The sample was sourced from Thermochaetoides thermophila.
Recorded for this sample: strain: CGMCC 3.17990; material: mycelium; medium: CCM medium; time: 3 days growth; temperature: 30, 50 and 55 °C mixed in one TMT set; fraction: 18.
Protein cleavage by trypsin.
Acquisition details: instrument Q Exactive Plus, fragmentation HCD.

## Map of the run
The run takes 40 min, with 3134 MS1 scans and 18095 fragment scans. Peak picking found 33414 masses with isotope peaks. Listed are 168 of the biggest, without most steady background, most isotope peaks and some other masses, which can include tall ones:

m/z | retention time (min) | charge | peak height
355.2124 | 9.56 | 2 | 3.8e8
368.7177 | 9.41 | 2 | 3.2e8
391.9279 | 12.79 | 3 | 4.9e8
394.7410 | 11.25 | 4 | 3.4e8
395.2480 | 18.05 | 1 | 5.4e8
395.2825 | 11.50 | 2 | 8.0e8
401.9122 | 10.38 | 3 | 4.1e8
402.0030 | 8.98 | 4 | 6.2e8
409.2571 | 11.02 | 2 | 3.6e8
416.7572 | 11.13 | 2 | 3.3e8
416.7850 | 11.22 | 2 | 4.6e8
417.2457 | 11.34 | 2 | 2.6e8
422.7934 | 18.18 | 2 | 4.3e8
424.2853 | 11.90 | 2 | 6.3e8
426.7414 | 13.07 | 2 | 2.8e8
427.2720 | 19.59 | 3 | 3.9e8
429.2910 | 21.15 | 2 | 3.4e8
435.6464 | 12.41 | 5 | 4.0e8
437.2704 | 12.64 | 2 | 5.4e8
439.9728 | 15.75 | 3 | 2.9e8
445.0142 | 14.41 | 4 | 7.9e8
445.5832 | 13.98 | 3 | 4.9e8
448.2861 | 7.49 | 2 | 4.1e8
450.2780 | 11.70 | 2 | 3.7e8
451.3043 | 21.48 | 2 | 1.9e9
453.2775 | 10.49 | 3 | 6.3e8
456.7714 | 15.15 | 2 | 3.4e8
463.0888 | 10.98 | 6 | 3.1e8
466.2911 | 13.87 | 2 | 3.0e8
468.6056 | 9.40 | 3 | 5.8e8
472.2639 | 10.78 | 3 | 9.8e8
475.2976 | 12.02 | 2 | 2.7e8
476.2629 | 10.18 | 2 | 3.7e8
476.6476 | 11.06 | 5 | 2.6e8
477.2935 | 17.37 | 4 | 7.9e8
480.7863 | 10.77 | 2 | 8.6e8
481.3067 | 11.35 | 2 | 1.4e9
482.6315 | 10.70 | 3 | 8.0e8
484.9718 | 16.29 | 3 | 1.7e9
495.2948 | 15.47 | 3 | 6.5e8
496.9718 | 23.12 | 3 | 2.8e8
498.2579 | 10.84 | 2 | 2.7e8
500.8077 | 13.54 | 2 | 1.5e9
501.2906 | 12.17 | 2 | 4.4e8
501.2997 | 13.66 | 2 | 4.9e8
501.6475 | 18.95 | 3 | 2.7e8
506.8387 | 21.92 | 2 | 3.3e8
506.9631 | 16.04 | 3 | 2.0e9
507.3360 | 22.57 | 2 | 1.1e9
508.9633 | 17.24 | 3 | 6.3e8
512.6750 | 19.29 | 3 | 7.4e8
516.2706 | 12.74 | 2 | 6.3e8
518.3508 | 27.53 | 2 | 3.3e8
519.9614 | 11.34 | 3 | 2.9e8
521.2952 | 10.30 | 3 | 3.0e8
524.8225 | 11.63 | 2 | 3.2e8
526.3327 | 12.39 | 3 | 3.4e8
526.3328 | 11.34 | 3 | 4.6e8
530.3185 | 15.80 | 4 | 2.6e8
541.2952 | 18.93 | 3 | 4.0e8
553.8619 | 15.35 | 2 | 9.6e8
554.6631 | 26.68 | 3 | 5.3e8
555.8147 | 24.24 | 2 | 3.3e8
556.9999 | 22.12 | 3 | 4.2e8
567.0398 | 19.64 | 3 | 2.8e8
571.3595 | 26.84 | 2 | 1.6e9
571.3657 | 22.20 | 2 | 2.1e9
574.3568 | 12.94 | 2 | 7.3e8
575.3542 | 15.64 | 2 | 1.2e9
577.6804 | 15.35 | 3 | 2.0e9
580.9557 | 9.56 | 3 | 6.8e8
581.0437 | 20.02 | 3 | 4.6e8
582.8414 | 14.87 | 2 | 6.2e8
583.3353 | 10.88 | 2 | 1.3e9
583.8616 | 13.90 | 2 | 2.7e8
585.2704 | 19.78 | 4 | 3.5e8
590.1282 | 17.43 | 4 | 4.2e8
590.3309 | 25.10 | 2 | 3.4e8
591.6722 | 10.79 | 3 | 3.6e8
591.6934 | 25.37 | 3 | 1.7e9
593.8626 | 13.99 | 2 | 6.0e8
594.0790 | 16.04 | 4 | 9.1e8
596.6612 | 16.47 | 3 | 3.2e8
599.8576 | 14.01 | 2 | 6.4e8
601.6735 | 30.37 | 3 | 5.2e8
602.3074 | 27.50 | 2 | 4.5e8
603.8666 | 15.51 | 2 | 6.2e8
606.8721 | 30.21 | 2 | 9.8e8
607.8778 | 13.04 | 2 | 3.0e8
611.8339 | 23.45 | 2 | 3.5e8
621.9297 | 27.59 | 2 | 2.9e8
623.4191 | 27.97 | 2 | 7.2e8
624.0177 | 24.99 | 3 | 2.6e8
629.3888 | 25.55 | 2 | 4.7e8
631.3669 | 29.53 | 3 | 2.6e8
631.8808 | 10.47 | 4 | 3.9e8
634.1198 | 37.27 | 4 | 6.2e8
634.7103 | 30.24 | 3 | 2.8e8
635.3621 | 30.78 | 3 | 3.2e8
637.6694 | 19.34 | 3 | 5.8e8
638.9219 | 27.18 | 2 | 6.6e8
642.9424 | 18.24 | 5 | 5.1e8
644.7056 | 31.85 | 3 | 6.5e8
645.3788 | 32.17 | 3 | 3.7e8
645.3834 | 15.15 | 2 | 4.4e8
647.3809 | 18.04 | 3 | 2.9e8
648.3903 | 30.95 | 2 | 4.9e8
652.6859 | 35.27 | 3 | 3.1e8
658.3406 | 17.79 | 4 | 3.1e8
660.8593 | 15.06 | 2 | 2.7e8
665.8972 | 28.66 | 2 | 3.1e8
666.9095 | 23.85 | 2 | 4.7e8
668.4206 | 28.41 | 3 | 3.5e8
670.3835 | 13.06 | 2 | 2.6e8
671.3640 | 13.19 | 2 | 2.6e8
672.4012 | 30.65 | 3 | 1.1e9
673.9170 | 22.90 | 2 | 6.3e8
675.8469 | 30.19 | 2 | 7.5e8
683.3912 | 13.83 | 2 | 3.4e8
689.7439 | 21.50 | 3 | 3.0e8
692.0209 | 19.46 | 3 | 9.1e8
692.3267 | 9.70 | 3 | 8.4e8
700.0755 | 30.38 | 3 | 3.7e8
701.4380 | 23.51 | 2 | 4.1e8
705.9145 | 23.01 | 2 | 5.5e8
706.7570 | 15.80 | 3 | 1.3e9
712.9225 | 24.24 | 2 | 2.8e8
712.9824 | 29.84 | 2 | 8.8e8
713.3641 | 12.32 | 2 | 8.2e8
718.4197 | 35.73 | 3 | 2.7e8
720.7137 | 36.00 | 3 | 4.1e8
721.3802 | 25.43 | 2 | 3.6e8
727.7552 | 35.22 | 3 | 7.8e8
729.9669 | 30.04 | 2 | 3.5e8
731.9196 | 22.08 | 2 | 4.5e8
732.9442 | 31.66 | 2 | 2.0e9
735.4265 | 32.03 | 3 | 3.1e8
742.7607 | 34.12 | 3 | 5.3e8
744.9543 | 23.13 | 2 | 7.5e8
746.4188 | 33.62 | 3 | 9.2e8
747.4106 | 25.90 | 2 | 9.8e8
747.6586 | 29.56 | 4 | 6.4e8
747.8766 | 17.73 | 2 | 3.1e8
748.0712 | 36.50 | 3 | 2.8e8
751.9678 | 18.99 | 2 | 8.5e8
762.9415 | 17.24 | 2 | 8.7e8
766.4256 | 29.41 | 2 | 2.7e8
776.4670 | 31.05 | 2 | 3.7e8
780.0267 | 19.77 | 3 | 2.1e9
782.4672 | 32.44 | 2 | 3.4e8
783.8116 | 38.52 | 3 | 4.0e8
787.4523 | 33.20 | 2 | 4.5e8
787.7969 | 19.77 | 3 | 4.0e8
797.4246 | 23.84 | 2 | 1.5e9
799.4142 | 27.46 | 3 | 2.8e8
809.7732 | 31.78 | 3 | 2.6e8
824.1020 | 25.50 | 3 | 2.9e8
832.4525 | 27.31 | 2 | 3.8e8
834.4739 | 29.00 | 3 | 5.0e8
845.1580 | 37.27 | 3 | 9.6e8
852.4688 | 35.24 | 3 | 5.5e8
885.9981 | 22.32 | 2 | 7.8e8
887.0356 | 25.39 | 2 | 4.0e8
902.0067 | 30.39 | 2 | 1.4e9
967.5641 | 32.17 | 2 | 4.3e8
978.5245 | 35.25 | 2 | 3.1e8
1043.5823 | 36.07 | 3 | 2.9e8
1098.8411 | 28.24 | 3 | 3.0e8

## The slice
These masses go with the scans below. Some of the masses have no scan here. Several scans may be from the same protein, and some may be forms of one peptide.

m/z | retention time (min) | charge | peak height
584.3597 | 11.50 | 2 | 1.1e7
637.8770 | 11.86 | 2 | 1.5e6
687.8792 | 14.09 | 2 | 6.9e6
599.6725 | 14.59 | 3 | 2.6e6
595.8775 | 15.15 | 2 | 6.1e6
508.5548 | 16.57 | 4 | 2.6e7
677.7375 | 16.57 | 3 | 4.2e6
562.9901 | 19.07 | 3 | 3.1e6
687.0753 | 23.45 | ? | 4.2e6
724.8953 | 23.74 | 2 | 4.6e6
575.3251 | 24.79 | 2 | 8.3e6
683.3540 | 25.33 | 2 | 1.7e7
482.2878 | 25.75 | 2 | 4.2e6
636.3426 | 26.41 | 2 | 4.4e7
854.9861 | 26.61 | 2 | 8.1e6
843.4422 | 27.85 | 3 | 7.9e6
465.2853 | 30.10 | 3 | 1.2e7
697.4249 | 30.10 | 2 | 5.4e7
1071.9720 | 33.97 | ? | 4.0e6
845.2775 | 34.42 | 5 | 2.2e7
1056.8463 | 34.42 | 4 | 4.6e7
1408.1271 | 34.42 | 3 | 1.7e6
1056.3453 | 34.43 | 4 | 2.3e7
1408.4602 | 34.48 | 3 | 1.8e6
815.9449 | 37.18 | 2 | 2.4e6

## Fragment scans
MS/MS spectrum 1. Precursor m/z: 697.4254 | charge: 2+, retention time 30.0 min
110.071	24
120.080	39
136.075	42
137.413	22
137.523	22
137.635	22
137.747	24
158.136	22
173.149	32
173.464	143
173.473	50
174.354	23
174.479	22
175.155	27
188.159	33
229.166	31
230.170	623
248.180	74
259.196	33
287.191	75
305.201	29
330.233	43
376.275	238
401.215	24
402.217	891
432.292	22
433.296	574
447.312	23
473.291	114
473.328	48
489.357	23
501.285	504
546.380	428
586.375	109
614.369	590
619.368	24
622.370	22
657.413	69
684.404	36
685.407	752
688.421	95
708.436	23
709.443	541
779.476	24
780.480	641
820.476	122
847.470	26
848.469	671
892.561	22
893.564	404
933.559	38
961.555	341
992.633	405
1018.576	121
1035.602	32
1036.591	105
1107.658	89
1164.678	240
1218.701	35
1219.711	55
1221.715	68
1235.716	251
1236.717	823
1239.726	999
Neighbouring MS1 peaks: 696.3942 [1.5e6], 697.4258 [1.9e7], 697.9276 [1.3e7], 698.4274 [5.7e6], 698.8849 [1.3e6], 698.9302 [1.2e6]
Ranked matches:
#1 (tmt)-GDVLAYLGK(tmt) | very strong
Source protein: Pyruvate dehydrogenase complex protein X component, mitochondrial (CTHT_0025050, G0S5Q0, Chaetomium thermophilum)
Ion assignments: 402.217 [b2]; 685.407 [b5]; 848.469 [b6]; 780.480 [y5]; 230.170 [intact tag]; 614.369 [b4]; 433.296 [y2]; 709.443 [y4]; 501.285 [b3]; 546.380 [y3]; 992.633 [y7]; 893.564 [y6]; 961.555 [b7]; 376.275 [y1]; 820.476 [a6]; 1018.576 [b8]; 473.291 [a3]; 586.375 [a4]; 688.421 [prec-H2O++]; 1107.658 [y8]; 287.191 [b1]; 657.413 [a5]; 136.075 [Imm-Y]; 933.559 [a7]; 259.196 [a1]

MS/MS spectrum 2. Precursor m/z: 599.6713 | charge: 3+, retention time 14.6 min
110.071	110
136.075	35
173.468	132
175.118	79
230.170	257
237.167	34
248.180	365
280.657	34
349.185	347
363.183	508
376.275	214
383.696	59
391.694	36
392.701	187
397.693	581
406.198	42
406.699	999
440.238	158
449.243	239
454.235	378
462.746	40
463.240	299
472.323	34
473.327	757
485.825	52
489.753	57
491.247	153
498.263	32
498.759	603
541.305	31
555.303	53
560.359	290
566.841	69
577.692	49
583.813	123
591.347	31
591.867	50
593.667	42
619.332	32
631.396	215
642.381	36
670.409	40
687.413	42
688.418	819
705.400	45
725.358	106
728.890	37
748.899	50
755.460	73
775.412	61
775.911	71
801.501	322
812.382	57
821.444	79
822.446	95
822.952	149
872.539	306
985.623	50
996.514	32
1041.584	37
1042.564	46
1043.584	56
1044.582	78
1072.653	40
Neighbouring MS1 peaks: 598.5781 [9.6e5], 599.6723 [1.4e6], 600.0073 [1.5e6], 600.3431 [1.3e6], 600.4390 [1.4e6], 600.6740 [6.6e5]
Ranked matches:
#1 (tmt)-C(cam)TPHSIALGASPK(tmt) | very strong
Source protein: Acetyl-CoA hydrolase (CTHT_0015140, G0S1X1, Chaetomium thermophilum)
Ion assignments: 406.699 [b5++]; 688.418 [y5]; 473.327 [y2]; 498.759 [b7++]; 397.693 [b5-H2O++]; 363.183 [b4++]; 454.235 [b6-H2O++]; 801.501 [y6]; 872.539 [y7]; 463.240 [b6++]; 560.359 [y3]; 230.170 [intact tag]; 631.396 [y4]; 376.275 [y1]; 491.247 [b2]; 583.813 [b9++]; 110.071 [Imm-H]; 725.358 [b4]; 489.753 [b7-H2O++]; 812.382 [b5]; 555.303 [b8++]; 985.623 [y8]; 593.667 [prec-H2O+++]; 1072.653 [y9]; 670.409 [y5-H2O]; 237.167 [y2++]; 996.514 [b7]; 619.332 [b10++]

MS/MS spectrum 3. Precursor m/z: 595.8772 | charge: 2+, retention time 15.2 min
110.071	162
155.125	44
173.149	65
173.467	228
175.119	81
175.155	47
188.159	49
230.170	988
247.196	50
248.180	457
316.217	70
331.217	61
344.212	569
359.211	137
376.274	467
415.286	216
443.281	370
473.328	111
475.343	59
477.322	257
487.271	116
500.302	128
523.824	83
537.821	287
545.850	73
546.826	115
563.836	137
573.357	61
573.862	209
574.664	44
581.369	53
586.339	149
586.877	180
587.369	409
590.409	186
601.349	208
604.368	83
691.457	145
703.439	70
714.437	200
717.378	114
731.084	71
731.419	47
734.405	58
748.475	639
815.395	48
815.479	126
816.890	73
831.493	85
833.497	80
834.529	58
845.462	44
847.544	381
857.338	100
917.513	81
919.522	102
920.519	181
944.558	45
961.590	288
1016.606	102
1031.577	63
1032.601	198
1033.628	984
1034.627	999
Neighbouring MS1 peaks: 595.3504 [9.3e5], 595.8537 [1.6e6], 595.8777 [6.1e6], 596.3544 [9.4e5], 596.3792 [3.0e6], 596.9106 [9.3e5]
Ranked matches:
#1 (tmt)-NVGTLTK(tmt) | very strong
Source protein: Putative ATP-binding cassette protein (CTHT_0067790, G0SGW3, Chaetomium thermophilum)
Ion assignments: 230.170 [intact tag]; 748.475 [y5]; 344.212 [b1]; 376.274 [y1]; 587.369 [prec-NH3++]; 847.544 [y6]; 443.281 [b2]; 477.322 [y2]; 415.286 [a2]; 601.349 [b4]; 714.437 [b5]; 590.409 [y3]; 586.877 [prec-H2O++]; 691.457 [y4]; 500.302 [b3]; 815.479 [b6]; 316.217 [a1]; 573.357 [a4]

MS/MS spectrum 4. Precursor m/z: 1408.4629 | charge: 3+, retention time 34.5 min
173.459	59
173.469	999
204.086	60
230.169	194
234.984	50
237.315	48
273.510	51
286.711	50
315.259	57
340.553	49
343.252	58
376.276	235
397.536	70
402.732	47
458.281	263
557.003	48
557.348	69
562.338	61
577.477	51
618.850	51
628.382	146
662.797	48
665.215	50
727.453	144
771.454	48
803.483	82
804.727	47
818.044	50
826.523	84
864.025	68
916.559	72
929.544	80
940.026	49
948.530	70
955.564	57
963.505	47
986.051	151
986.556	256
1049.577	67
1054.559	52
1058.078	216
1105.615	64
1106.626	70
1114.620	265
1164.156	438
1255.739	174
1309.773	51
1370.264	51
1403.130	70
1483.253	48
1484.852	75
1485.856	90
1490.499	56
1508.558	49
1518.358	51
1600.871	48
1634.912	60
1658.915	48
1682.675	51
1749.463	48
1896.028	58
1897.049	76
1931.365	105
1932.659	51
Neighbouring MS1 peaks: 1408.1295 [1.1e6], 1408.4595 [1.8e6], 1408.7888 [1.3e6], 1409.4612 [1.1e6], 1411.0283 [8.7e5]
Ranked matches:
#1 (tmt)-LDVAVVEATEIK(tmt)EDGSIVPGASVGATPELLQLADK(tmt) picked at isotope +1 | very strong
Source protein: Acetyl-CoA hydrolase (CTHT_0015140, G0S1X1, Chaetomium thermophilum)
Ion assignments: 1164.156 [b18++]; 1114.620 [b17++]; 458.281 [b2]; 986.556 [b14++ M+1]; 376.276 [y1]; 1058.078 [b16++]; 230.169 [intact tag]; 1255.739 [y9]; 986.051 [b14++]; 628.382 [b4]; 727.453 [b5]; 1485.856 [y12 M+1]; 826.523 [b6]; 803.483 [y5]; 1484.852 [y12]; 916.559 [y6]; 948.530 [y17++]; 557.348 [b3]; 864.025 [b12++]; 1049.577 [b16-NH3++]; 1105.615 [b17-H2O++]; 562.338 [y3]; 343.252 [b1]; 955.564 [b7]; 315.259 [a1]; 940.026 [y17-NH3++]

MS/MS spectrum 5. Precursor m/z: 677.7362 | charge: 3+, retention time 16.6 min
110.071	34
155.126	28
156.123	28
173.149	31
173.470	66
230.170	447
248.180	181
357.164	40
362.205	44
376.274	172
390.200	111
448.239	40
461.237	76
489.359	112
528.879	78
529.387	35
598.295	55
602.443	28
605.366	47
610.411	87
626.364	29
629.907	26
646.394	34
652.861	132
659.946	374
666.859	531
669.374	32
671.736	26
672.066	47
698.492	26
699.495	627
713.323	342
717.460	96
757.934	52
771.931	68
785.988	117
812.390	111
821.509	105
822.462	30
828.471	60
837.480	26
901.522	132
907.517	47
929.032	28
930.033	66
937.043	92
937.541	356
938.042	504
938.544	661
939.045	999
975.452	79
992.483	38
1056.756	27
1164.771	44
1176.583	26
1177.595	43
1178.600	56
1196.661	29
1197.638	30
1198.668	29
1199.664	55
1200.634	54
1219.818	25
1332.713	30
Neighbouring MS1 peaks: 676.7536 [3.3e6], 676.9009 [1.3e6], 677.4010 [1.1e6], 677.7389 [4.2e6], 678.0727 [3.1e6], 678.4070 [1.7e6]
Ranked matches:
#1 (tmt)-C(cam)AHDVYK(tmt)PILK(tmt) | very strong
Source protein: Acetyl-CoA hydrolase (CTHT_0015140, G0S1X1, Chaetomium thermophilum)
Ion assignments: 699.495 [y4]; 666.859 [b7++]; 230.170 [intact tag]; 659.946 [y7++]; 713.323 [b4]; 376.274 [y1]; 785.988 [y9++]; 489.359 [y2]; 812.390 [b5]; 390.200 [b1]; 821.509 [y10++]; 717.460 [y8++]; 610.411 [y6++]; 975.452 [b6]; 528.879 [y5++]; 461.237 [b2]; 771.931 [b9++]; 828.471 [b10++]; 598.295 [b3]; 672.066 [prec-NH3+++]; 362.205 [a1]; 357.164 [b4++]; 110.071 [Imm-H]; 1332.713 [b7]; 602.443 [y3]; 1056.756 [y5]; 671.736 [prec-H2O+++]; 1219.818 [y6]

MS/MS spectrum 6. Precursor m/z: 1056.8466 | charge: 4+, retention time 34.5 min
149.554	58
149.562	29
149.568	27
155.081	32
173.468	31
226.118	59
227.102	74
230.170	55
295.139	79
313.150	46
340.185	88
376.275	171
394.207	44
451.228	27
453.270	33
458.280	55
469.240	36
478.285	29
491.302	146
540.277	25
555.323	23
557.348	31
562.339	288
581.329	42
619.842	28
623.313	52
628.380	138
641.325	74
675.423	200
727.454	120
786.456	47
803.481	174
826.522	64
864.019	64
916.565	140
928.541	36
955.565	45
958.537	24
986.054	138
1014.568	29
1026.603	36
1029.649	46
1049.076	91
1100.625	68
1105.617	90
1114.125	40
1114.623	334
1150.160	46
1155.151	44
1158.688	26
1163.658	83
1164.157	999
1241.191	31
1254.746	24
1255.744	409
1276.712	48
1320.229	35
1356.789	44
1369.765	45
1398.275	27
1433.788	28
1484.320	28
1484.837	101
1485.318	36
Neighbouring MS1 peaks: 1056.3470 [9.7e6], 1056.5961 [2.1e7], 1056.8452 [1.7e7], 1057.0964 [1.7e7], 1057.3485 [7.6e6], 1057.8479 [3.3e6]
Ranked matches:
#1 (tmt)-LDVAVVEATEIK(tmt)EDGSIVPGASVGATPELLQLADK(tmt) picked at isotope +2 | very strong
Source protein: Acetyl-CoA hydrolase (CTHT_0015140, G0S1X1, Chaetomium thermophilum)
Ion assignments: 1164.157 [b18++]; 1255.744 [y9]; 1114.623 [b17++]; 562.339 [y3]; 675.423 [y4]; 803.481 [y5]; 376.275 [y1]; 491.302 [y2]; 916.565 [y6]; 628.380 [b4]; 986.054 [b14++]; 727.454 [b5]; 1484.837 [y12]; 1049.076 [b16-H2O++]; 1105.617 [b17-H2O++]; 340.185 [internal PEL]; 227.102 [internal PE]; 826.522 [b6]; 864.019 [b12++]; 226.118 [internal PGA]; 458.280 [b2]; 230.170 [intact tag]; 1276.712 [b21++]; 786.456 [y5-NH3]; 1029.649 [y7]; 313.150 [internal PGAS]; 1369.765 [b11]; 955.565 [b7]; 1356.789 [y10]; 1155.151 [b18-H2O++]; 581.329 [internal PELLQ]; 469.240 [internal PGASVG]; 928.541 [b13++]; 1026.603 [b8]; 1320.229 [b22++]; 453.270 [internal PELL]; 155.081 [internal PG]; 557.348 [b3]; 1241.191 [b20++]; 1014.568 [b15++]; 1433.788 [b25++]; 1484.320 [b26++]; 1398.275 [b24++]; 1158.688 [y8]

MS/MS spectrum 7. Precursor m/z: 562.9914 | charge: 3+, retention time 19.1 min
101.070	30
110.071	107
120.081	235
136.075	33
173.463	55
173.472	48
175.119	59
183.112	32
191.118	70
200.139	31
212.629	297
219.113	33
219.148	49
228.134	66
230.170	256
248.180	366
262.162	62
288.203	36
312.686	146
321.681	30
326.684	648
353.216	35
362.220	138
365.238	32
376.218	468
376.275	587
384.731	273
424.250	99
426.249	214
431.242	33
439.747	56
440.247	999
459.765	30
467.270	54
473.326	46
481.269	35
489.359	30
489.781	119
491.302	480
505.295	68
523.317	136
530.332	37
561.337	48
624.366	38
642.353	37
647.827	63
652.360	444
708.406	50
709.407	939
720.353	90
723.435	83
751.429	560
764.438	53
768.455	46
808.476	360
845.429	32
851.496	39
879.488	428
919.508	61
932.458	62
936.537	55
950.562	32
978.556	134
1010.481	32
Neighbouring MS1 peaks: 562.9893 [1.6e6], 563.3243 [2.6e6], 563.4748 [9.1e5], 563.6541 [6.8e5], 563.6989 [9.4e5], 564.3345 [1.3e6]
Ranked matches:
#1 (tmt)-H(cam)VEVQVFADK(tmt) | strong
Source protein: Acetyl-CoA hydrolase (CTHT_0015140, G0S1X1, Chaetomium thermophilum)
Ion assignments: 440.247 [b5++]; 709.407 [y4]; 326.684 [b3++]; 376.275 [y1]; 751.429 [b4]; 491.302 [y2]; 376.218 [b4++]; 652.360 [b3]; 879.488 [b5]; 808.476 [y5]; 212.629 [b1++]; 230.170 [intact tag]; 120.081 [Imm-F]; 523.317 [b2]; 978.556 [b6]; 489.781 [b6++]; 110.071 [Imm-H]; 424.250 [b1]; 723.435 [a4]; 191.118 [internal FA-CO]; 228.134 [internal VQ]; 262.162 [b2++]; 919.508 [y6-NH3]; 936.537 [y6]; 851.496 [a5]; 624.366 [a3]; 481.269 [b6-NH3++]; 431.242 [b5-H2O++]; 219.113 [internal FA]; 950.562 [a6]; 200.139 [internal VQ-CO]; 459.765 [y6-H2O++]; 101.070 [Imm-Q]

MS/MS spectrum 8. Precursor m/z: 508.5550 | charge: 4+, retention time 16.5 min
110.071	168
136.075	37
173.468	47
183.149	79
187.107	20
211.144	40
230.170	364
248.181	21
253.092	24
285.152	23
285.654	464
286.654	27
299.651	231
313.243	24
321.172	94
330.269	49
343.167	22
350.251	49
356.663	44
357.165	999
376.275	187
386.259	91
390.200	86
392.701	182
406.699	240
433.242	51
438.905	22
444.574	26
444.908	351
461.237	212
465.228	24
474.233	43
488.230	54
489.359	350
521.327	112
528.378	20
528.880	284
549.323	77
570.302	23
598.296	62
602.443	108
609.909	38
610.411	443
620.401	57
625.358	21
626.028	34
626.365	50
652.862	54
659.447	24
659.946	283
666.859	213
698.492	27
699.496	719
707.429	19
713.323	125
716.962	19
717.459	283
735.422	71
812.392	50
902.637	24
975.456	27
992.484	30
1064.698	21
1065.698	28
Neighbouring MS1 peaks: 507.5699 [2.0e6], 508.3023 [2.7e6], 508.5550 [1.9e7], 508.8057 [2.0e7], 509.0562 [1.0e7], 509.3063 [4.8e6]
The same neutral mass as scan 5, in a different charge state and at about the same time. Shared peaks include scan 5's y1, y2, y3, y4, y5++, y6++, y7++ and y8++.
Ranked matches:
#1 (tmt)-C(cam)AHDVYK(tmt)PILK(tmt) | very strong
Source protein: Acetyl-CoA hydrolase (CTHT_0015140, G0S1X1, Chaetomium thermophilum)
Ion assignments: 357.165 [b4++]; 699.496 [y4]; 610.411 [y6++]; 230.170 [intact tag]; 444.908 [b7+++]; 489.359 [y2]; 528.880 [y5++]; 659.946 [y7++]; 717.459 [y8++]; 406.699 [b5++]; 299.651 [b3++]; 666.859 [b7++]; 461.237 [b2]; 376.275 [y1]; 110.071 [Imm-H]; 713.323 [b4]; 521.327 [internal YK(tmt)]; 602.443 [y3]; 390.200 [b1]; 183.149 [internal PI-CO]; 735.422 [internal DVYK(tmt)]; 598.296 [b3]; 488.230 [b6++]; 433.242 [a2]; 812.392 [b5]; 350.251 [y4++]; 211.144 [internal PI]; 136.075 [Imm-Y]; 975.456 [b6]; 253.092 [internal HD]; 570.302 [a3]

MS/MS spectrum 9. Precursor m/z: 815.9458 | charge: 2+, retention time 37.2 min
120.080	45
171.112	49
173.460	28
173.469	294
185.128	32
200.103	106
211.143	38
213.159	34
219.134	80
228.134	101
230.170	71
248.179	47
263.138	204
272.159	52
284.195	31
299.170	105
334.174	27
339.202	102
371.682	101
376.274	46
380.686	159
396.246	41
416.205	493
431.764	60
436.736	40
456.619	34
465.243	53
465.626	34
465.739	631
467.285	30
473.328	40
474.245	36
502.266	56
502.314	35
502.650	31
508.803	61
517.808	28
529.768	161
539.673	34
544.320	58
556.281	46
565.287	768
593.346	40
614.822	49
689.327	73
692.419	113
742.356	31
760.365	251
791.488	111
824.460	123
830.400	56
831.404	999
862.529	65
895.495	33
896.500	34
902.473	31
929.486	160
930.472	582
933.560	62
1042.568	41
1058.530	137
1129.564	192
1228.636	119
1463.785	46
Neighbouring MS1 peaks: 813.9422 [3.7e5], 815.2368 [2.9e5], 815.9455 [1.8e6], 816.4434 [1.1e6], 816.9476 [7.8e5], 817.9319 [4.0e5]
Ranked matches:
#1 (tmt)-EDAGSAAVQAVLASL | very strong
Source protein: Putative exocyst complex component sec10 protein (CTHT_0059750, G0SEU6, Chaetomium thermophilum)
Ion assignments: 831.404 [b7]; 930.472 [b8]; 760.365 [b6]; 1129.564 [b10]; 1058.530 [b9]; 1228.636 [b11]; 299.170 [internal AVQ]; 219.134 [y2]; 689.327 [b5]; 230.170 [intact tag]; 272.159 [y3-H2O]; 284.195 [internal AVL]; 742.356 [b6-H2O]; 902.473 [a8]

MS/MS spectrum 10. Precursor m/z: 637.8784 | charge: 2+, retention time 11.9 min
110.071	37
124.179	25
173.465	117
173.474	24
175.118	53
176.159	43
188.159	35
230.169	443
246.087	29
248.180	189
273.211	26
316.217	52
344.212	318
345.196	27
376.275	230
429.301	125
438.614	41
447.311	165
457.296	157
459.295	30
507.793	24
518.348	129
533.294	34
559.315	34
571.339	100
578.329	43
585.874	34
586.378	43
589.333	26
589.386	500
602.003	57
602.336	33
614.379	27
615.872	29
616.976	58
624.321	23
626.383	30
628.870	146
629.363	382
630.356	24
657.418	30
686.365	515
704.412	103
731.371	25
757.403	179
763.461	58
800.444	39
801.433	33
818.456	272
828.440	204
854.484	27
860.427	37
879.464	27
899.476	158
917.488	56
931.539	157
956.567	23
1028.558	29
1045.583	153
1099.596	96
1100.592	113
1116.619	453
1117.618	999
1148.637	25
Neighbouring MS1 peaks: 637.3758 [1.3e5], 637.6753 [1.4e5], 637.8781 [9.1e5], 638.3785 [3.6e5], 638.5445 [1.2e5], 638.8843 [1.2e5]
Ranked matches:
#1 (tmt)-NINDAAAK(tmt) | very strong
Source protein: Putative pyridoxal phosphate binding protein (CTHT_0003130, G0RZJ0, Chaetomium thermophilum)
Ion assignments: 686.365 [b4]; 589.386 [y4]; 230.169 [intact tag]; 629.363 [prec-NH3++]; 344.212 [b1]; 818.456 [y6]; 376.275 [y1]; 828.440 [b6]; 757.403 [b5]; 447.311 [y2]; 899.476 [b7]; 931.539 [y7]; 457.296 [b2]; 628.870 [prec-H2O++]; 518.348 [y3]; 429.301 [a2]; 704.412 [y5]; 571.339 [b3]; 316.217 [a1]; 800.444 [y6-H2O]; 801.433 [y6-NH3]

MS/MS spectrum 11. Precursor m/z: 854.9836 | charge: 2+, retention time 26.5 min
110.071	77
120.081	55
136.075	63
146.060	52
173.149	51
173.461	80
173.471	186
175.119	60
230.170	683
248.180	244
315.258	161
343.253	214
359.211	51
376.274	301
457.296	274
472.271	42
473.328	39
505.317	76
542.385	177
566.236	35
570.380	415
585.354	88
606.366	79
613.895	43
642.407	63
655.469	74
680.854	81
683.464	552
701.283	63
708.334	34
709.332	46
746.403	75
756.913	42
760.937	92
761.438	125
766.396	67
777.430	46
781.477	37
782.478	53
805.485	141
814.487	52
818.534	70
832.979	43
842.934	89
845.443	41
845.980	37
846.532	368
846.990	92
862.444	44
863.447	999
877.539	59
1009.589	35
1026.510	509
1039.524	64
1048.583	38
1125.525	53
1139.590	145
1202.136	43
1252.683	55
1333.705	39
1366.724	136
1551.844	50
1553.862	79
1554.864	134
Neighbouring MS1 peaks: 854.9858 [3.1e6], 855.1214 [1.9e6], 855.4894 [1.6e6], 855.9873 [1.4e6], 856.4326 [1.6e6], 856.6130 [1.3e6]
Ranked matches:
#1 (tmt)-INLIYPC(cam)TEK(tmt) | very strong
Source protein: Putative mRNA decapping protein (CTHT_0038110, G0S8A3, Chaetomium thermophilum)
Ion assignments: 863.447 [y5]; 230.170 [intact tag]; 683.464 [b4]; 1026.510 [y6]; 570.380 [b3]; 846.532 [b5]; 376.274 [y1]; 457.296 [b2]; 343.253 [b1]; 542.385 [a3]; 315.258 [a1]; 1139.590 [y7]; 1366.724 [y9]; 606.366 [y3]; 505.317 [y2]; 655.469 [a4]; 818.534 [a5]; 766.396 [y4]; 136.075 [Imm-Y]; 1252.683 [y8]; 845.443 [y5-H2O]; 1333.705 [b9]; 845.980 [prec-H2O++]

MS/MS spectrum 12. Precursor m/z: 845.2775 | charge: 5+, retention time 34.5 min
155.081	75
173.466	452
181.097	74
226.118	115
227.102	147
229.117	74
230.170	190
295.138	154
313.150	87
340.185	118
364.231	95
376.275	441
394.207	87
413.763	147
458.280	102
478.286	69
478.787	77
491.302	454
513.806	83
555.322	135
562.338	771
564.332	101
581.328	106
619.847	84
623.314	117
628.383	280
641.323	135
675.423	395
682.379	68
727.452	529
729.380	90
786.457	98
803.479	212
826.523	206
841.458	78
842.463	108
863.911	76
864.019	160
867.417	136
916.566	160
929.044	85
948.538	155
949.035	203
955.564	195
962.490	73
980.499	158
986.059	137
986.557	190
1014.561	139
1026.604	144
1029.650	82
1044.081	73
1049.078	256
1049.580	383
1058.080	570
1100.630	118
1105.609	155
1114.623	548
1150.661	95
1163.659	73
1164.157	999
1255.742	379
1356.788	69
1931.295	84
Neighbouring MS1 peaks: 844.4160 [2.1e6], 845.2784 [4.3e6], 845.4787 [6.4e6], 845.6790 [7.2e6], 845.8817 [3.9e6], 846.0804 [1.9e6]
Ranked matches:
#1 (tmt)-LDVAVVEATEIK(tmt)EDGSIVPGASVGATPELLQLADK(tmt) | very strong
Source protein: Acetyl-CoA hydrolase (CTHT_0015140, G0S1X1, Chaetomium thermophilum)
Ion assignments: 1164.157 [b18++]; 562.338 [y3]; 1058.080 [b16++]; 1114.623 [b17++]; 727.452 [b5]; 491.302 [y2]; 376.275 [y1]; 675.423 [y4]; 1049.580 [b16-H2O++ M+1]; 1255.742 [y9]; 628.383 [b4]; 1049.078 [b16-H2O++]; 803.479 [y5]; 826.523 [b6]; 949.035 [y17++ M+1]; 955.564 [b7]; 986.557 [b14++ M+1]; 230.170 [intact tag]; 864.019 [b12++]; 916.566 [y6]; 948.538 [y17++]; 1105.609 [b17-H2O++]; 227.102 [internal PE]; 1026.604 [b8]; 1014.561 [b15++]; 986.059 [b14++]; 340.185 [internal PEL]; 226.118 [internal PGA]; 581.328 [internal PELLQ]; 458.280 [b2]; 786.457 [y5-NH3]; 313.150 [internal PGAS]; 1029.650 [y7]; 155.081 [internal PG]; 229.117 [internal VE]; 1356.788 [y10]

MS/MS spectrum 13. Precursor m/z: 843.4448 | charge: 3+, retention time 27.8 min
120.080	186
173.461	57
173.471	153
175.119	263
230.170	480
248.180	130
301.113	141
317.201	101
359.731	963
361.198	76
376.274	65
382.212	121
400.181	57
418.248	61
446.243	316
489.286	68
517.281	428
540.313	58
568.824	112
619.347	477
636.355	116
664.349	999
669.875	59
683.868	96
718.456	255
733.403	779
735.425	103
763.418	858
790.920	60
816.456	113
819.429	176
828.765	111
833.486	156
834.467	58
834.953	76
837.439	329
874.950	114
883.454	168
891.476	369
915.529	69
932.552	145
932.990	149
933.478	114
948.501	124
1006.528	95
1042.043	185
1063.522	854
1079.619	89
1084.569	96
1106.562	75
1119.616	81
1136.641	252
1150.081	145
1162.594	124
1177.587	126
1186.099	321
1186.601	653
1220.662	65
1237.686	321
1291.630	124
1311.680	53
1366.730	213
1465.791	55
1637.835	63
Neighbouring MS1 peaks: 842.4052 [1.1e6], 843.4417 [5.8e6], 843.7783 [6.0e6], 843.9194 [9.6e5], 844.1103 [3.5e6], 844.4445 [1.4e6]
Ranked matches:
#1 (tmt)-SEAFVQGDVETGFVDK(tmt)WR | very strong
Source protein: Acetyl-CoA hydrolase (CTHT_0015140, G0S1X1, Chaetomium thermophilum)
Ion assignments: 664.349 [b4]; 359.731 [y3++]; 763.418 [b5]; 1063.522 [b8]; 733.403 [y10++]; 230.170 [intact tag]; 619.347 [y8++]; 517.281 [b3]; 891.476 [b6]; 837.439 [prec-H2O+++]; 1237.686 [y8]; 446.243 [b2]; 175.119 [y1]; 718.456 [y3]; 1136.641 [y7]; 1366.730 [y9]; 120.080 [Imm-F]; 1042.043 [y16++]; 819.429 [y12++]; 883.454 [y13++]; 833.486 [y4]; 932.990 [y14++]; 932.552 [y5]; 301.113 [internal QGD]; 1162.594 [b9]; 1291.630 [b10]; 948.501 [b7]; 636.355 [a4]; 874.950 [y13-NH3++]; 816.456 [y4-NH3]; 568.824 [y7++]; 735.425 [a5]; 317.201 [b1]; 683.868 [y9++]; 1084.569 [b16++]; 1006.528 [y15++]; 1079.619 [y6]; 1119.616 [y7-NH3]; 361.198 [y2]; 1106.562 [y17++]; 915.529 [y5-NH3]; 489.286 [a3]; 1220.662 [y8-NH3]; 1637.835 [y12]; 418.248 [a2]; 790.920 [y11++]; 540.313 [y6++]; 400.181 [internal VQGD]; 1465.791 [y10]

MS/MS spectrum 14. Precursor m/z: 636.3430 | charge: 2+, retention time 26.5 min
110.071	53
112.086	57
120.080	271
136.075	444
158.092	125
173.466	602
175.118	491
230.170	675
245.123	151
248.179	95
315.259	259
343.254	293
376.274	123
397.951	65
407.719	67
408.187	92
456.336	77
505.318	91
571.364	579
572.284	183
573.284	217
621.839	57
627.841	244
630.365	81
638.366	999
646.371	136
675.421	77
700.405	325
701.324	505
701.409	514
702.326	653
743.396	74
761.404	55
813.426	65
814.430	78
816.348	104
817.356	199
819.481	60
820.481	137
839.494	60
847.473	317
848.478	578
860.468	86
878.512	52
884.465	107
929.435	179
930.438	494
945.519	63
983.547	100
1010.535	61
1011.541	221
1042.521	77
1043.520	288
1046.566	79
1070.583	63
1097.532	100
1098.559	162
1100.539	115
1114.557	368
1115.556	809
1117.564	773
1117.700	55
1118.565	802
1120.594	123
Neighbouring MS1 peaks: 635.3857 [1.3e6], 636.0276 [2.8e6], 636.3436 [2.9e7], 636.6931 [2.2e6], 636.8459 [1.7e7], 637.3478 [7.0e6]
Ranked matches:
#1 (tmt)-IIDEFYSR | very strong
Source protein: Vacuolar proton pump subunit B (CTHT_0005300, G0RY39, Chaetomium thermophilum)
Ion assignments: 230.170 [intact tag]; 571.364 [b3]; 701.324 [y5]; 175.118 [y1]; 136.075 [Imm-Y]; 700.405 [b4]; 847.473 [b5]; 343.254 [b1]; 120.080 [Imm-F]; 315.259 [a1]; 572.284 [y4]; 929.435 [y7]; 245.123 [y2-NH3]; 158.092 [y1-NH3]; 816.348 [y6]; 408.187 [y3-NH3]; 456.336 [b2]; 1010.535 [b6]; 819.481 [a5]; 112.086 [Imm-R-NH3]

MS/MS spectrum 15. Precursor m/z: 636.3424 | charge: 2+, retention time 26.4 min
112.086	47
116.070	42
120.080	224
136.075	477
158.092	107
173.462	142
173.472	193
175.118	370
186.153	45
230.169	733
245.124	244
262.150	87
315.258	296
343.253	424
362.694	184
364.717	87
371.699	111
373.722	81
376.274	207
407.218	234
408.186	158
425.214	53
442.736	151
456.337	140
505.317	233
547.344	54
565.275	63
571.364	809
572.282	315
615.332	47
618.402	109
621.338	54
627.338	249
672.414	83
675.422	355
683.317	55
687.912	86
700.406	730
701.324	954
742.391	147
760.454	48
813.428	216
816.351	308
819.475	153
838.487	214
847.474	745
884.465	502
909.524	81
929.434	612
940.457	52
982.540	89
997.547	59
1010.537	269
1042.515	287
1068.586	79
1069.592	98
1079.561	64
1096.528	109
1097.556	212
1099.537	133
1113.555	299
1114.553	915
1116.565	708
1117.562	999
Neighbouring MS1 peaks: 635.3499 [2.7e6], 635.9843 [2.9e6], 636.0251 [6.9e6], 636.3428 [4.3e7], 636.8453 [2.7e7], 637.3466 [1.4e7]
Same precursor as scan 14 and at about the same time. The peaks in common include that scan's b4, b5, b6, y1, y4, y5, y6 and y7.
Ranked matches:
#1 (tmt)-IIDEFYSR | very strong
Source protein: Vacuolar proton pump subunit B (CTHT_0005300, G0RY39, Chaetomium thermophilum)
Ion assignments: 701.324 [y5]; 571.364 [b3]; 847.474 [b5]; 230.169 [intact tag]; 700.406 [b4]; 929.434 [y7]; 136.075 [Imm-Y]; 343.253 [b1]; 175.118 [y1]; 572.282 [y4]; 816.351 [y6]; 315.258 [a1]; 1010.537 [b6]; 627.338 [prec-H2O++]; 245.124 [y2-NH3]; 120.080 [Imm-F]; 408.186 [y3-NH3]; 819.475 [a5]; 456.337 [b2]; 158.092 [y1-NH3]; 982.540 [a6]; 262.150 [y2]; 672.414 [a4]; 1079.561 [b7-H2O]; 683.317 [y5-H2O]; 425.214 [y3]; 112.086 [Imm-R-NH3]

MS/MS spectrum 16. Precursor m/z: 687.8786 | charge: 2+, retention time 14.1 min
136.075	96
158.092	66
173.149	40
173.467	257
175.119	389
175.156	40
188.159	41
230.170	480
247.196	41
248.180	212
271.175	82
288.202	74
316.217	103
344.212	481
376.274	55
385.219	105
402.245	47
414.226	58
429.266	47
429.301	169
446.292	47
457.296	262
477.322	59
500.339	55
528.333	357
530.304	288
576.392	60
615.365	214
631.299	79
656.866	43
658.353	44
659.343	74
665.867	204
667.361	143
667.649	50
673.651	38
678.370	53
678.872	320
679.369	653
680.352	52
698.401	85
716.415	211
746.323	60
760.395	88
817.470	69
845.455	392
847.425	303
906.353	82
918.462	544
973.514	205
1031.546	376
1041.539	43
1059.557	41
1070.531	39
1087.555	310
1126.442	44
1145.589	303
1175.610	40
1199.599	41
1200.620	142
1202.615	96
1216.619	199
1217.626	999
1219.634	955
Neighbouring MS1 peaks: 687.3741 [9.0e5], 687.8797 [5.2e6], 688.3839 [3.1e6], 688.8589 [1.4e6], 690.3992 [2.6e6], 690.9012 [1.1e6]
Ranked matches:
#1 (tmt)-NLASTEQNLR | very strong
Source protein: TATA element modulatory factor 1 TATA binding domain-containing protein (CTHT_0008890, G0S064, Chaetomium thermophilum)
Ion assignments: 679.369 [prec-NH3++]; 918.462 [y8]; 344.212 [b1]; 230.170 [intact tag]; 845.455 [b6]; 175.119 [y1]; 1031.546 [y9]; 528.333 [b3]; 678.872 [prec-H2O++]; 1087.555 [b8]; 847.425 [y7]; 530.304 [y4]; 457.296 [b2]; 615.365 [b4]; 716.415 [b5]; 973.514 [b7]; 429.301 [a2]; 385.219 [y3-NH3]; 316.217 [a1]; 760.395 [y6]; 698.401 [b5-H2O]; 271.175 [y2-NH3]; 288.202 [y2]; 659.343 [y5]; 158.092 [y1-NH3]; 500.339 [a3]; 402.245 [y3]; 1059.557 [a8]; 1070.531 [b8-NH3]

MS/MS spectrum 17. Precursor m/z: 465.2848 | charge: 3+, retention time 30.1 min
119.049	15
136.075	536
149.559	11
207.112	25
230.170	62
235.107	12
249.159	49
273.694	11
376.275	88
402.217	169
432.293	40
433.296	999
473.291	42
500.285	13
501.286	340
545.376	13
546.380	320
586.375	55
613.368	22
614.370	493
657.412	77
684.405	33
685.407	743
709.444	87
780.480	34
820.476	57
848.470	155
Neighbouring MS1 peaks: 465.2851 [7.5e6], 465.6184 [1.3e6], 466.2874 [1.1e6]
Same neutral mass as scan 1, in a different charge state and at about the same time. Recurring here: scan 1's b4, b5, b6, y1, y2, y3, y4 and y5.
Ranked matches:
#1 (tmt)-GDVLAYLGK(tmt) | very strong
Source protein: Pyruvate dehydrogenase complex protein X component, mitochondrial (CTHT_0025050, G0S5Q0, Chaetomium thermophilum)
Ion assignments: 433.296 [y2]; 685.407 [b5]; 136.075 [Imm-Y]; 614.370 [b4]; 501.286 [b3]; 546.380 [y3]; 402.217 [b2]; 848.470 [b6]; 376.275 [y1]; 709.444 [y4]; 657.412 [a5]; 230.170 [intact tag]; 820.476 [a6]; 586.375 [a4]; 473.291 [a3]; 780.480 [y5]; 207.112 [internal AY-CO]; 235.107 [internal AY]; 273.694 [y3++]

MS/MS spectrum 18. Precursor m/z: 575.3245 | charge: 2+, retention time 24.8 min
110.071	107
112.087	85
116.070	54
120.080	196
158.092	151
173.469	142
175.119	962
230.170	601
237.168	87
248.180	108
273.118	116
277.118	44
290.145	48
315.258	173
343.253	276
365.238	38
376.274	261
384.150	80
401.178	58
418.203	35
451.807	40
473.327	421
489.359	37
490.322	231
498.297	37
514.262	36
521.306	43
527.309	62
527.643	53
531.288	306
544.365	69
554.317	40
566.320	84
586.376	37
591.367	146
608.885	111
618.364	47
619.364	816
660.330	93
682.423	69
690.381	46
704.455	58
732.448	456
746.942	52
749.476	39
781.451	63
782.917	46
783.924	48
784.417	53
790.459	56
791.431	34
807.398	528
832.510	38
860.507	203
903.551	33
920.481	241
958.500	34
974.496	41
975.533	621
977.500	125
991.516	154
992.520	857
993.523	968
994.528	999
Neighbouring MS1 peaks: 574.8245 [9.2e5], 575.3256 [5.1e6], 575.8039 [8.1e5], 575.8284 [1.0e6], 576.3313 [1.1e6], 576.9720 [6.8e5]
Ranked matches:
#1 (tmt)-LFELQDR | moderate
#2 (tmt)-IFELQDR | very weak
The I/L forms fit the peaks equally well.
Source protein: Putative ATP-binding cassette protein (CTHT_0067790, G0SGW3, Chaetomium thermophilum)
Ion assignments (top candidate): 175.119 [y1]; 619.364 [b3]; 975.533 [b6]; 230.170 [intact tag]; 807.398 [y6]; 732.448 [b4]; 531.288 [y4]; 343.253 [b1]; 490.322 [b2]; 860.507 [b5]; 120.080 [Imm-F]; 315.258 [a1]; 158.092 [y1-NH3]; 591.367 [a3]; 273.118 [y2-NH3]; 660.330 [y5]; 112.087 [Imm-R-NH3]; 566.320 [prec-H2O++]; 401.178 [y3-NH3]; 704.455 [a4]; 290.145 [y2]; 277.118 [internal FE]; 832.510 [a5]; 514.262 [y4-NH3]; 418.203 [y3]; 958.500 [b6-NH3]

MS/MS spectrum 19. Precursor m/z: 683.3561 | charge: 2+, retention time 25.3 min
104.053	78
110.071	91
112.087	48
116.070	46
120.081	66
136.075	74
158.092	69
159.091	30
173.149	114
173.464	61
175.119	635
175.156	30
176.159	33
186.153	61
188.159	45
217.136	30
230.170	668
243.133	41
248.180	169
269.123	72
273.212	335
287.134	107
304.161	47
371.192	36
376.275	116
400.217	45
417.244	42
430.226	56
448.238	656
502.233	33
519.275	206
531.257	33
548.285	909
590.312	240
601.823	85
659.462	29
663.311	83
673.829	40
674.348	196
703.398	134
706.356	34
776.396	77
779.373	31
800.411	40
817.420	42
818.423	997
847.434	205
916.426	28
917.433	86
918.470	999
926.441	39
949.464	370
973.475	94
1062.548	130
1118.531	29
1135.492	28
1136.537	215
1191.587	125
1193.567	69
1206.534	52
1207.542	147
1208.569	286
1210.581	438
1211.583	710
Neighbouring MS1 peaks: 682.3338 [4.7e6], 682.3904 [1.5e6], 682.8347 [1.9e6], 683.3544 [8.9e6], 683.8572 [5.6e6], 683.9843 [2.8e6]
Ranked matches:
#1 (tmt)-W(diox)AALDMIER | strong
Source protein: Acetyl-CoA hydrolase (CTHT_0015140, G0S1X1, Chaetomium thermophilum)
Ion assignments: 918.470 [y8]; 818.423 [b5]; 548.285 [y4]; 230.170 [intact tag]; 448.238 [b1]; 175.119 [y1]; 949.464 [b6]; 590.312 [b3]; 519.275 [b2]; 847.434 [y7]; 674.348 [prec-H2O++]; 703.398 [b4]; 1062.548 [b7]; 1191.587 [b8]; 287.134 [y2-NH3]; 663.311 [y5]; 104.053 [Imm-M]; 776.396 [y6]; 158.092 [y1-NH3]; 112.087 [Imm-R-NH3]; 304.161 [y2]; 400.217 [y3-NH3]; 417.244 [y3]; 243.133 [internal IE]; 800.411 [b5-H2O]; 371.192 [internal AALD]; 531.257 [y4-NH3]; 159.091 [Imm-W]

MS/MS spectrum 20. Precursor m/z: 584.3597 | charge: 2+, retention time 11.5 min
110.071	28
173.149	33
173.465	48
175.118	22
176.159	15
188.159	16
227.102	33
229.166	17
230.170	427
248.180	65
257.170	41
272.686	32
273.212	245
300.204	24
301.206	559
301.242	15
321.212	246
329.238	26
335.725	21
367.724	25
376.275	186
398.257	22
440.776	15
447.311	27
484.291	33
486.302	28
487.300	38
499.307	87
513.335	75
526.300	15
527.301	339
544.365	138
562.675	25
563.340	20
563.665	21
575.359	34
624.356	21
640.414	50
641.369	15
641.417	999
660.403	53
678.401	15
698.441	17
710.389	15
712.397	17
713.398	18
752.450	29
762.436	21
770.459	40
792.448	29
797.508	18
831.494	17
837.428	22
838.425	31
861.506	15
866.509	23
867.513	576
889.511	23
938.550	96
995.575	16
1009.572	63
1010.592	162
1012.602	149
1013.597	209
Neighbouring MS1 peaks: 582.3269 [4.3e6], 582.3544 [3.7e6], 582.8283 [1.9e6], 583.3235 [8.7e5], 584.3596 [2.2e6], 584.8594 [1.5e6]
Ranked matches:
#1 (tmt)-APEPPAK(tmt) | very strong
Source protein: Pyruvate dehydrogenase complex protein X component, mitochondrial (CTHT_0025050, G0S5Q0, Chaetomium thermophilum)
Ion assignments: 641.417 [y4]; 867.513 [y6]; 301.206 [b1]; 230.170 [intact tag]; 527.301 [b3]; 321.212 [y4++]; 273.212 [a1]; 376.275 [y1]; 544.365 [y3]; 499.307 [a3]; 770.459 [y5]; 575.359 [prec-H2O++]; 227.102 [internal PE]; 752.450 [y5-H2O]; 792.448 [b6]; 447.311 [y2]; 398.257 [b2]; 624.356 [b4]

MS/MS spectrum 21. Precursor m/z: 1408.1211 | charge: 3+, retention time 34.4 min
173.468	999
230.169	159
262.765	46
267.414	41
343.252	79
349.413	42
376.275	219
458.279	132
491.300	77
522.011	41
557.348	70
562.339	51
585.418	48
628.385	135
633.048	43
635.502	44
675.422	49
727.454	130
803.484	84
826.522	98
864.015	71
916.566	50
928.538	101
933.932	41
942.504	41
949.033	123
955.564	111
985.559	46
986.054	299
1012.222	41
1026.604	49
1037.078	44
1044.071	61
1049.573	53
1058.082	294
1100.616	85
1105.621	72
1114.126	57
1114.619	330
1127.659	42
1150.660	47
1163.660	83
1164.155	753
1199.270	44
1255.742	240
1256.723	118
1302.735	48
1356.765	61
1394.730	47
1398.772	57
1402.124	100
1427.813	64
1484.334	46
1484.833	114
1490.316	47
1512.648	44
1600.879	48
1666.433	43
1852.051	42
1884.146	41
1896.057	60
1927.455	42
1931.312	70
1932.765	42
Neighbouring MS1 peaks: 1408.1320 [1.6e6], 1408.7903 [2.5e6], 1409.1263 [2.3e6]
The same neutral mass as scan 12, at another charge and at about the same time. Recurring here: that scan's b18++, y1, y2, y3, y4, y5, y6 and y9.
Ranked matches:
#1 (tmt)-LDVAVVEATEIK(tmt)EDGSIVPGASVGATPELLQLADK(tmt) | very strong
Source protein: Acetyl-CoA hydrolase (CTHT_0015140, G0S1X1, Chaetomium thermophilum)
Ion assignments: 1164.155 [b18++]; 1114.619 [b17++]; 986.054 [b14++]; 1058.082 [b16++]; 1255.742 [y9]; 376.275 [y1]; 230.169 [intact tag]; 628.385 [b4]; 458.279 [b2]; 727.454 [b5]; 1484.833 [y12]; 955.564 [b7]; 928.538 [b13++]; 1402.124 [prec-H2O+++]; 826.522 [b6]; 803.484 [y5]; 343.252 [b1]; 491.300 [y2]; 1105.621 [b17-H2O++]; 864.015 [b12++]; 557.348 [b3]; 1427.813 [y11]; 1896.057 [y17]; 1049.573 [b16-NH3++]; 562.339 [y3]; 916.566 [y6]; 1026.604 [b8]; 675.422 [y4]; 1127.659 [b9]

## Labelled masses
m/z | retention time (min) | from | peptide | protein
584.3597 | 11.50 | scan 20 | (tmt)-APEPPAK(tmt) | CTHT_0025050
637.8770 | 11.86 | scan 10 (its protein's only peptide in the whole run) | (tmt)-NINDAAAK(tmt) | Putative pyridoxal phosphate binding protein (G0RZJ0) (rests on one peptide)
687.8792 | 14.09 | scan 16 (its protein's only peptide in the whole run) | (tmt)-NLASTEQNLR | TATA element modulatory factor 1 TATA binding domain-containing protein (G0S064) (rests on one peptide)
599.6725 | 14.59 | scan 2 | (tmt)-C(cam)TPHSIALGASPK(tmt) | Acetyl-CoA hydrolase (G0S1X1)
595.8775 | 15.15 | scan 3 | (tmt)-NVGTLTK(tmt) | Putative ATP-binding cassette protein (G0SGW3)
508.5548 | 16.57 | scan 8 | (tmt)-C(cam)AHDVYK(tmt)PILK(tmt) | Acetyl-CoA hydrolase (G0S1X1)
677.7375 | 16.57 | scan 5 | (tmt)-C(cam)AHDVYK(tmt)PILK(tmt) | Acetyl-CoA hydrolase (G0S1X1)
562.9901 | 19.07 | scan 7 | (tmt)-H(cam)VEVQVFADK(tmt) | Acetyl-CoA hydrolase (G0S1X1)
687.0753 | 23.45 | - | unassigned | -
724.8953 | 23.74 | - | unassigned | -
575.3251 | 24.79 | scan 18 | (tmt)-LFELQDR (I or L uncertain) | Putative ATP-binding cassette protein (G0SGW3)
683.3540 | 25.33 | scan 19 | (tmt)-W(diox)AALDMIER | Acetyl-CoA hydrolase (G0S1X1)
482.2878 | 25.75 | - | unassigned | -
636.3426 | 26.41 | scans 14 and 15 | (tmt)-IIDEFYSR | Vacuolar proton pump subunit B (G0RY39)
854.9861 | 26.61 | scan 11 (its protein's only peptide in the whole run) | (tmt)-INLIYPC(cam)TEK(tmt) | Putative mRNA decapping protein (G0S8A3) (rests on one peptide)
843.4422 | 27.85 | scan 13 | (tmt)-SEAFVQGDVETGFVDK(tmt)WR | Acetyl-CoA hydrolase (G0S1X1)
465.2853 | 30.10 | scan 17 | (tmt)-GDVLAYLGK(tmt) | CTHT_0025050
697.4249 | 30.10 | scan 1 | (tmt)-GDVLAYLGK(tmt) | CTHT_0025050
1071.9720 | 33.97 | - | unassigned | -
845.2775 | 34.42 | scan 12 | (tmt)-LDVAVVEATEIK(tmt)EDGSIVPGASVGATPELLQLADK(tmt) | Acetyl-CoA hydrolase (G0S1X1)
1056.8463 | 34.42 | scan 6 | (tmt)-LDVAVVEATEIK(tmt)EDGSIVPGASVGATPELLQLADK(tmt) picked at isotope +2 | Acetyl-CoA hydrolase (G0S1X1)
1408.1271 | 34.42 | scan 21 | (tmt)-LDVAVVEATEIK(tmt)EDGSIVPGASVGATPELLQLADK(tmt) | Acetyl-CoA hydrolase (G0S1X1)
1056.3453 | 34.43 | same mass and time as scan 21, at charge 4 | (tmt)-LDVAVVEATEIK(tmt)EDGSIVPGASVGATPELLQLADK(tmt) | Acetyl-CoA hydrolase (G0S1X1)
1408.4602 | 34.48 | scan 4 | (tmt)-LDVAVVEATEIK(tmt)EDGSIVPGASVGATPELLQLADK(tmt) picked at isotope +1 | Acetyl-CoA hydrolase (G0S1X1)
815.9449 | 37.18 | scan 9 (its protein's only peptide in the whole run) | (tmt)-EDAGSAAVQAVLASL | Putative exocyst complex component sec10 protein (G0SEU6) (rests on one peptide)

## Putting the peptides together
- Scans 1, 17 and 20: 2 peptides of Pyruvate dehydrogenase complex protein X component, mitochondrial (CTHT_0025050, G0S5Q0, Chaetomium thermophilum). These scans cover residues 209-217 and 266-272 of its 442 residues.
- Scans 2, 4, 5, 6, 7, 8, 12, 13, 19 and 21: 6 peptides of Acetyl-CoA hydrolase (CTHT_0015140, G0S1X1, Chaetomium thermophilum). These scans cover residues 87-95, 142-176, 471-481, 736-748, 900-909 and 1129-1146 of its 1587 residues.
- Scans 3 and 18: 2 peptides of Putative ATP-binding cassette protein (CTHT_0067790, G0SGW3, Chaetomium thermophilum). These scans cover residues 392-398 and 511-517 of its 820 residues.